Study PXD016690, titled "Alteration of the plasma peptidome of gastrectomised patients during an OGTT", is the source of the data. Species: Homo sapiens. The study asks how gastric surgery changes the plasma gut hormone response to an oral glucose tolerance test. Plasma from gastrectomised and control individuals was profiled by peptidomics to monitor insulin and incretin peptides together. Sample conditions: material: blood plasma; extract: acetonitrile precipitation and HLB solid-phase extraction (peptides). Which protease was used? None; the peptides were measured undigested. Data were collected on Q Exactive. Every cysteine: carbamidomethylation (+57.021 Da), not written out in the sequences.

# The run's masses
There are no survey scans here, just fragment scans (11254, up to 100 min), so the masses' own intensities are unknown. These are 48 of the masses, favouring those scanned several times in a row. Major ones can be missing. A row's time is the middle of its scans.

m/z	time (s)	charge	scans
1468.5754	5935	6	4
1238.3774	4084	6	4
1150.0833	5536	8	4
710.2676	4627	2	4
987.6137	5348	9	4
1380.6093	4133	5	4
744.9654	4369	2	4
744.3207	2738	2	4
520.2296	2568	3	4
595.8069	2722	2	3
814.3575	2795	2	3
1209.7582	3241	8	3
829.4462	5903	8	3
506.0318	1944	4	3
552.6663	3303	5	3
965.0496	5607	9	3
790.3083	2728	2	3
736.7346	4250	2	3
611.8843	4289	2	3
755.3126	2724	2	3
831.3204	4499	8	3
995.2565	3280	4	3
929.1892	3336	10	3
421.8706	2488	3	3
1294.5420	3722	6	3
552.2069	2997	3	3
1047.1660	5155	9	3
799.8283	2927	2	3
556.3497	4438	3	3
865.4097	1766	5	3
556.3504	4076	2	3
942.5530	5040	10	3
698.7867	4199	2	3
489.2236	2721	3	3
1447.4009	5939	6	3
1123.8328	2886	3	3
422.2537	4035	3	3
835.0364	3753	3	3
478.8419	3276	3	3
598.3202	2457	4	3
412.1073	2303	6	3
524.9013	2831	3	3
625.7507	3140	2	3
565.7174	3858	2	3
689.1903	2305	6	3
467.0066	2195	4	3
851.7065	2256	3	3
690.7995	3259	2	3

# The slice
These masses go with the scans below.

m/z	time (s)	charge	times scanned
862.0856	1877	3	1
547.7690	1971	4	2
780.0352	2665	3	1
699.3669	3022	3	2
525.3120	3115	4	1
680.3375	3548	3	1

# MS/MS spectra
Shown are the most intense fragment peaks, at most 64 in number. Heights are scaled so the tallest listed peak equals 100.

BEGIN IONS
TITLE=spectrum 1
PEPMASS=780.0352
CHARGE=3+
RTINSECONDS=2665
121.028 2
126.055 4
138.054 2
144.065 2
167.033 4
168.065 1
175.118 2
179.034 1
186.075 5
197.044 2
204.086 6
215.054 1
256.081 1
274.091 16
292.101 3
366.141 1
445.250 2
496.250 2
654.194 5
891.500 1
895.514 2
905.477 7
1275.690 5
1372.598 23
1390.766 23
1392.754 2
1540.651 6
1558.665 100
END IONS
Annotation: y1 (175.118) | y5 (445.250) | y9 (905.477)
Match: SVVGTAWTADSGEGDFLAEGGGVR (confidence 0.60)

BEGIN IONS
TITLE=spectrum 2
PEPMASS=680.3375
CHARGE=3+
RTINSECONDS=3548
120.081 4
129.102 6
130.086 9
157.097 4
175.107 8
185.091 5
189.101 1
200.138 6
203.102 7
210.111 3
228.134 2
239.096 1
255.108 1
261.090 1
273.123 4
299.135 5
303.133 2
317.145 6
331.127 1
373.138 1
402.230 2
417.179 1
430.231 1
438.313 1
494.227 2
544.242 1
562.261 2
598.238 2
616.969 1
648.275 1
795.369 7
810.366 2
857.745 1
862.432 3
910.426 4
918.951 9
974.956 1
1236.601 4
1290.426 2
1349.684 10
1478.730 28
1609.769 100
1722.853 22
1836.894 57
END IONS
Annotation: y7 (795.369) | y10^2 (562.261) | y11 (1236.601) | y12 (1349.684) | y14 (1609.769) | y15 (1722.853) | y16 (1836.894) | y16^2 (918.951) | b2 (203.102) | b3 (317.145) | b4 (430.231) | b13 (1478.730) | b2-18 (185.091) | b3-18 (299.135) | b5-17 (544.242) | a2 (175.107) | a4 (402.230) | internal NI-28 (200.138) | internal NI (228.134) | internal ME (261.090) | F immonium (120.081)
Match: TTNIMEILRGDFSSANNR (confidence 0.90)

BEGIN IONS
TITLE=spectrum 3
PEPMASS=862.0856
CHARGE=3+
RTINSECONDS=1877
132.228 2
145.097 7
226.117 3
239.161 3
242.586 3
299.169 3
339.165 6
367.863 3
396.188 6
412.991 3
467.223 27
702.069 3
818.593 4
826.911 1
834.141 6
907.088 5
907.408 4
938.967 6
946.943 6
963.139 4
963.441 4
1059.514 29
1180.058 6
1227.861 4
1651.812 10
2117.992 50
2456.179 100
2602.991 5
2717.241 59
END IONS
Annotation: y19 (2117.992) | y19^2 (1059.514) | y22^2 (1180.058) | y23 (2456.179) | b2 (226.117) | b5 (467.223) | internal PSPG (339.165)
Match: QPSPGSTLSSSRSVELNGFMAFRE (confidence 0.60)

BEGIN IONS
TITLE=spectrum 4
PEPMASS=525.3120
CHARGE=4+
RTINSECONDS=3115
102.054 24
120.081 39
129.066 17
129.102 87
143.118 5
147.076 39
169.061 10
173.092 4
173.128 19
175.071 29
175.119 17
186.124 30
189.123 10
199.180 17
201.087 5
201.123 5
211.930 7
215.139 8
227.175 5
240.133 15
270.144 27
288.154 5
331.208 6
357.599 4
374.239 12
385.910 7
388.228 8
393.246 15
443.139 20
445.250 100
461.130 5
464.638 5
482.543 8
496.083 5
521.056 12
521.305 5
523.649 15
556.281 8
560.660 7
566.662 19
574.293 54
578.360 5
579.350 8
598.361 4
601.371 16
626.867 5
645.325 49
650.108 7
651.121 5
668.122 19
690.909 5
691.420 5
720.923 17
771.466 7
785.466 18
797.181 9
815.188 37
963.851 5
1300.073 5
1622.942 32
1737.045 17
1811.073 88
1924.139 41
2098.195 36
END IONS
Annotation: y2 (189.123) | y4 (374.239) | y7 (601.371) | y9 (771.466) | y13^2 (578.360) | y13^3 (385.910) | y16^2 (720.923) | y17^3 (523.649) | y18^3 (566.662) | y19 (1811.073) | y20 (1924.139) | b2 (175.071) | b3 (288.154) | y14-18^2 (626.867) | b3-18 (270.144) | b14-18^2 (690.909) | a2 (147.076) | prec-17^4 (521.056) | E immonium (102.054) | prec-17^4 M+1 (521.305)
Match: SSLLEKGLDGAKKAVGGLGKLG (confidence 0.90)

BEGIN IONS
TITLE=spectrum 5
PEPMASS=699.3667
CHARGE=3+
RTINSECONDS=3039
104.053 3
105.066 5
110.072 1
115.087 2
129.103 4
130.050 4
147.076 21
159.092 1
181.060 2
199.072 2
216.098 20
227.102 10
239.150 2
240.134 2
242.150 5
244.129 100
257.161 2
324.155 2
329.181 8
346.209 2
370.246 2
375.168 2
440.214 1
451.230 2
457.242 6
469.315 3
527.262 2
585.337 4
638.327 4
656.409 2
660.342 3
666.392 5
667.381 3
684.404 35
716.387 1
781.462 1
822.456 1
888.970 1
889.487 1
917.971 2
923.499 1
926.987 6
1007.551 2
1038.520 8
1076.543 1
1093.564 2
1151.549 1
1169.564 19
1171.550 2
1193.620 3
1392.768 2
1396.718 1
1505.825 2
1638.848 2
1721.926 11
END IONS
Annotation: y1 (147.076) | y2 (244.129) | y3 (375.168) | b2 (216.098) | b3 (329.181) | b4 (457.242) | b5 (585.337) | b6 (684.404) | b7 (781.462) | b9 (1007.551) | b10 (1193.620) | b12 (1392.768) | b13 (1505.825) | b15 (1721.926) | b16^2 (926.987) | y1-17 (130.050) | y2-17 (227.102) | b2-17 (199.072) | b4-17 (440.214) | b6-18 (666.392) | b6-17 (667.381) | b16-18^2 (917.971) | a6 (656.409) | internal QL (242.150) | internal QK (257.161) | internal PPE (324.155) | internal LQK (370.246) | internal LQKV (469.315) | internal PPEWK (638.327) | M immonium (104.053) | W immonium (159.092)
Match: SQLQKVPPEWKALTDMPQ (confidence 0.99)

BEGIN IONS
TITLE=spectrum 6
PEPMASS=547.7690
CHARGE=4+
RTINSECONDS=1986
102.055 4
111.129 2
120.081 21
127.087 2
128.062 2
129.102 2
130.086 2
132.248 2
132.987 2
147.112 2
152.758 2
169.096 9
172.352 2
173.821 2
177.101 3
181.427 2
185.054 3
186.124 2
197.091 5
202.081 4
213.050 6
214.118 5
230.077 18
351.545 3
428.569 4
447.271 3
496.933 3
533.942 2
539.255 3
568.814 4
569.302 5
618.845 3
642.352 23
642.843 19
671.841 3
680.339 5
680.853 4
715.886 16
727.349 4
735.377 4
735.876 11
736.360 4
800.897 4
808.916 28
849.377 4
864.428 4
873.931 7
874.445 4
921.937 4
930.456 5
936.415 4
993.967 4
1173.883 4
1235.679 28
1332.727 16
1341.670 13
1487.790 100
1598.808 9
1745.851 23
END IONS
Annotation: y1 (147.112) | y10^2 (568.814) | y11^2 (642.352) | y11^3 (428.569) | y12^2 (715.886) | y13 (1487.790) | y14^2 (808.916) | y15 (1745.851) | y16^2 (930.456) | b2 (214.118) | y1-18 (129.102) | y1-17 (130.086) | y13-18^2 (735.377) | y13-17^2 (735.876) | y14-18 (1598.808) | y15-18^2 (864.428) | y16-17^2 (921.937) | b2-17 (197.091) | a2 (186.124) | internal ND-28 (202.081) | internal ND (230.077) | E immonium (102.055) | F immonium (120.081)
Match: VNDNEEGFFSARGHRPLDK (confidence 0.99)

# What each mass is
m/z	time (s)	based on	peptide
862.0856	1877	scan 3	QPSPGSTLSSSRSVELNGFMAFRE (uncertain)
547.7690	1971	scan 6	VNDNEEGFFSARGHRPLDK
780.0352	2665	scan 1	SVVGTAWTADSGEGDFLAEGGGVR (uncertain)
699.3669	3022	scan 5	SQLQKVPPEWKALTDMPQ
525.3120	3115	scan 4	SSLLEKGLDGAKKAVGGLGKLG
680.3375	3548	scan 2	TTNIMEILRGDFSSANNR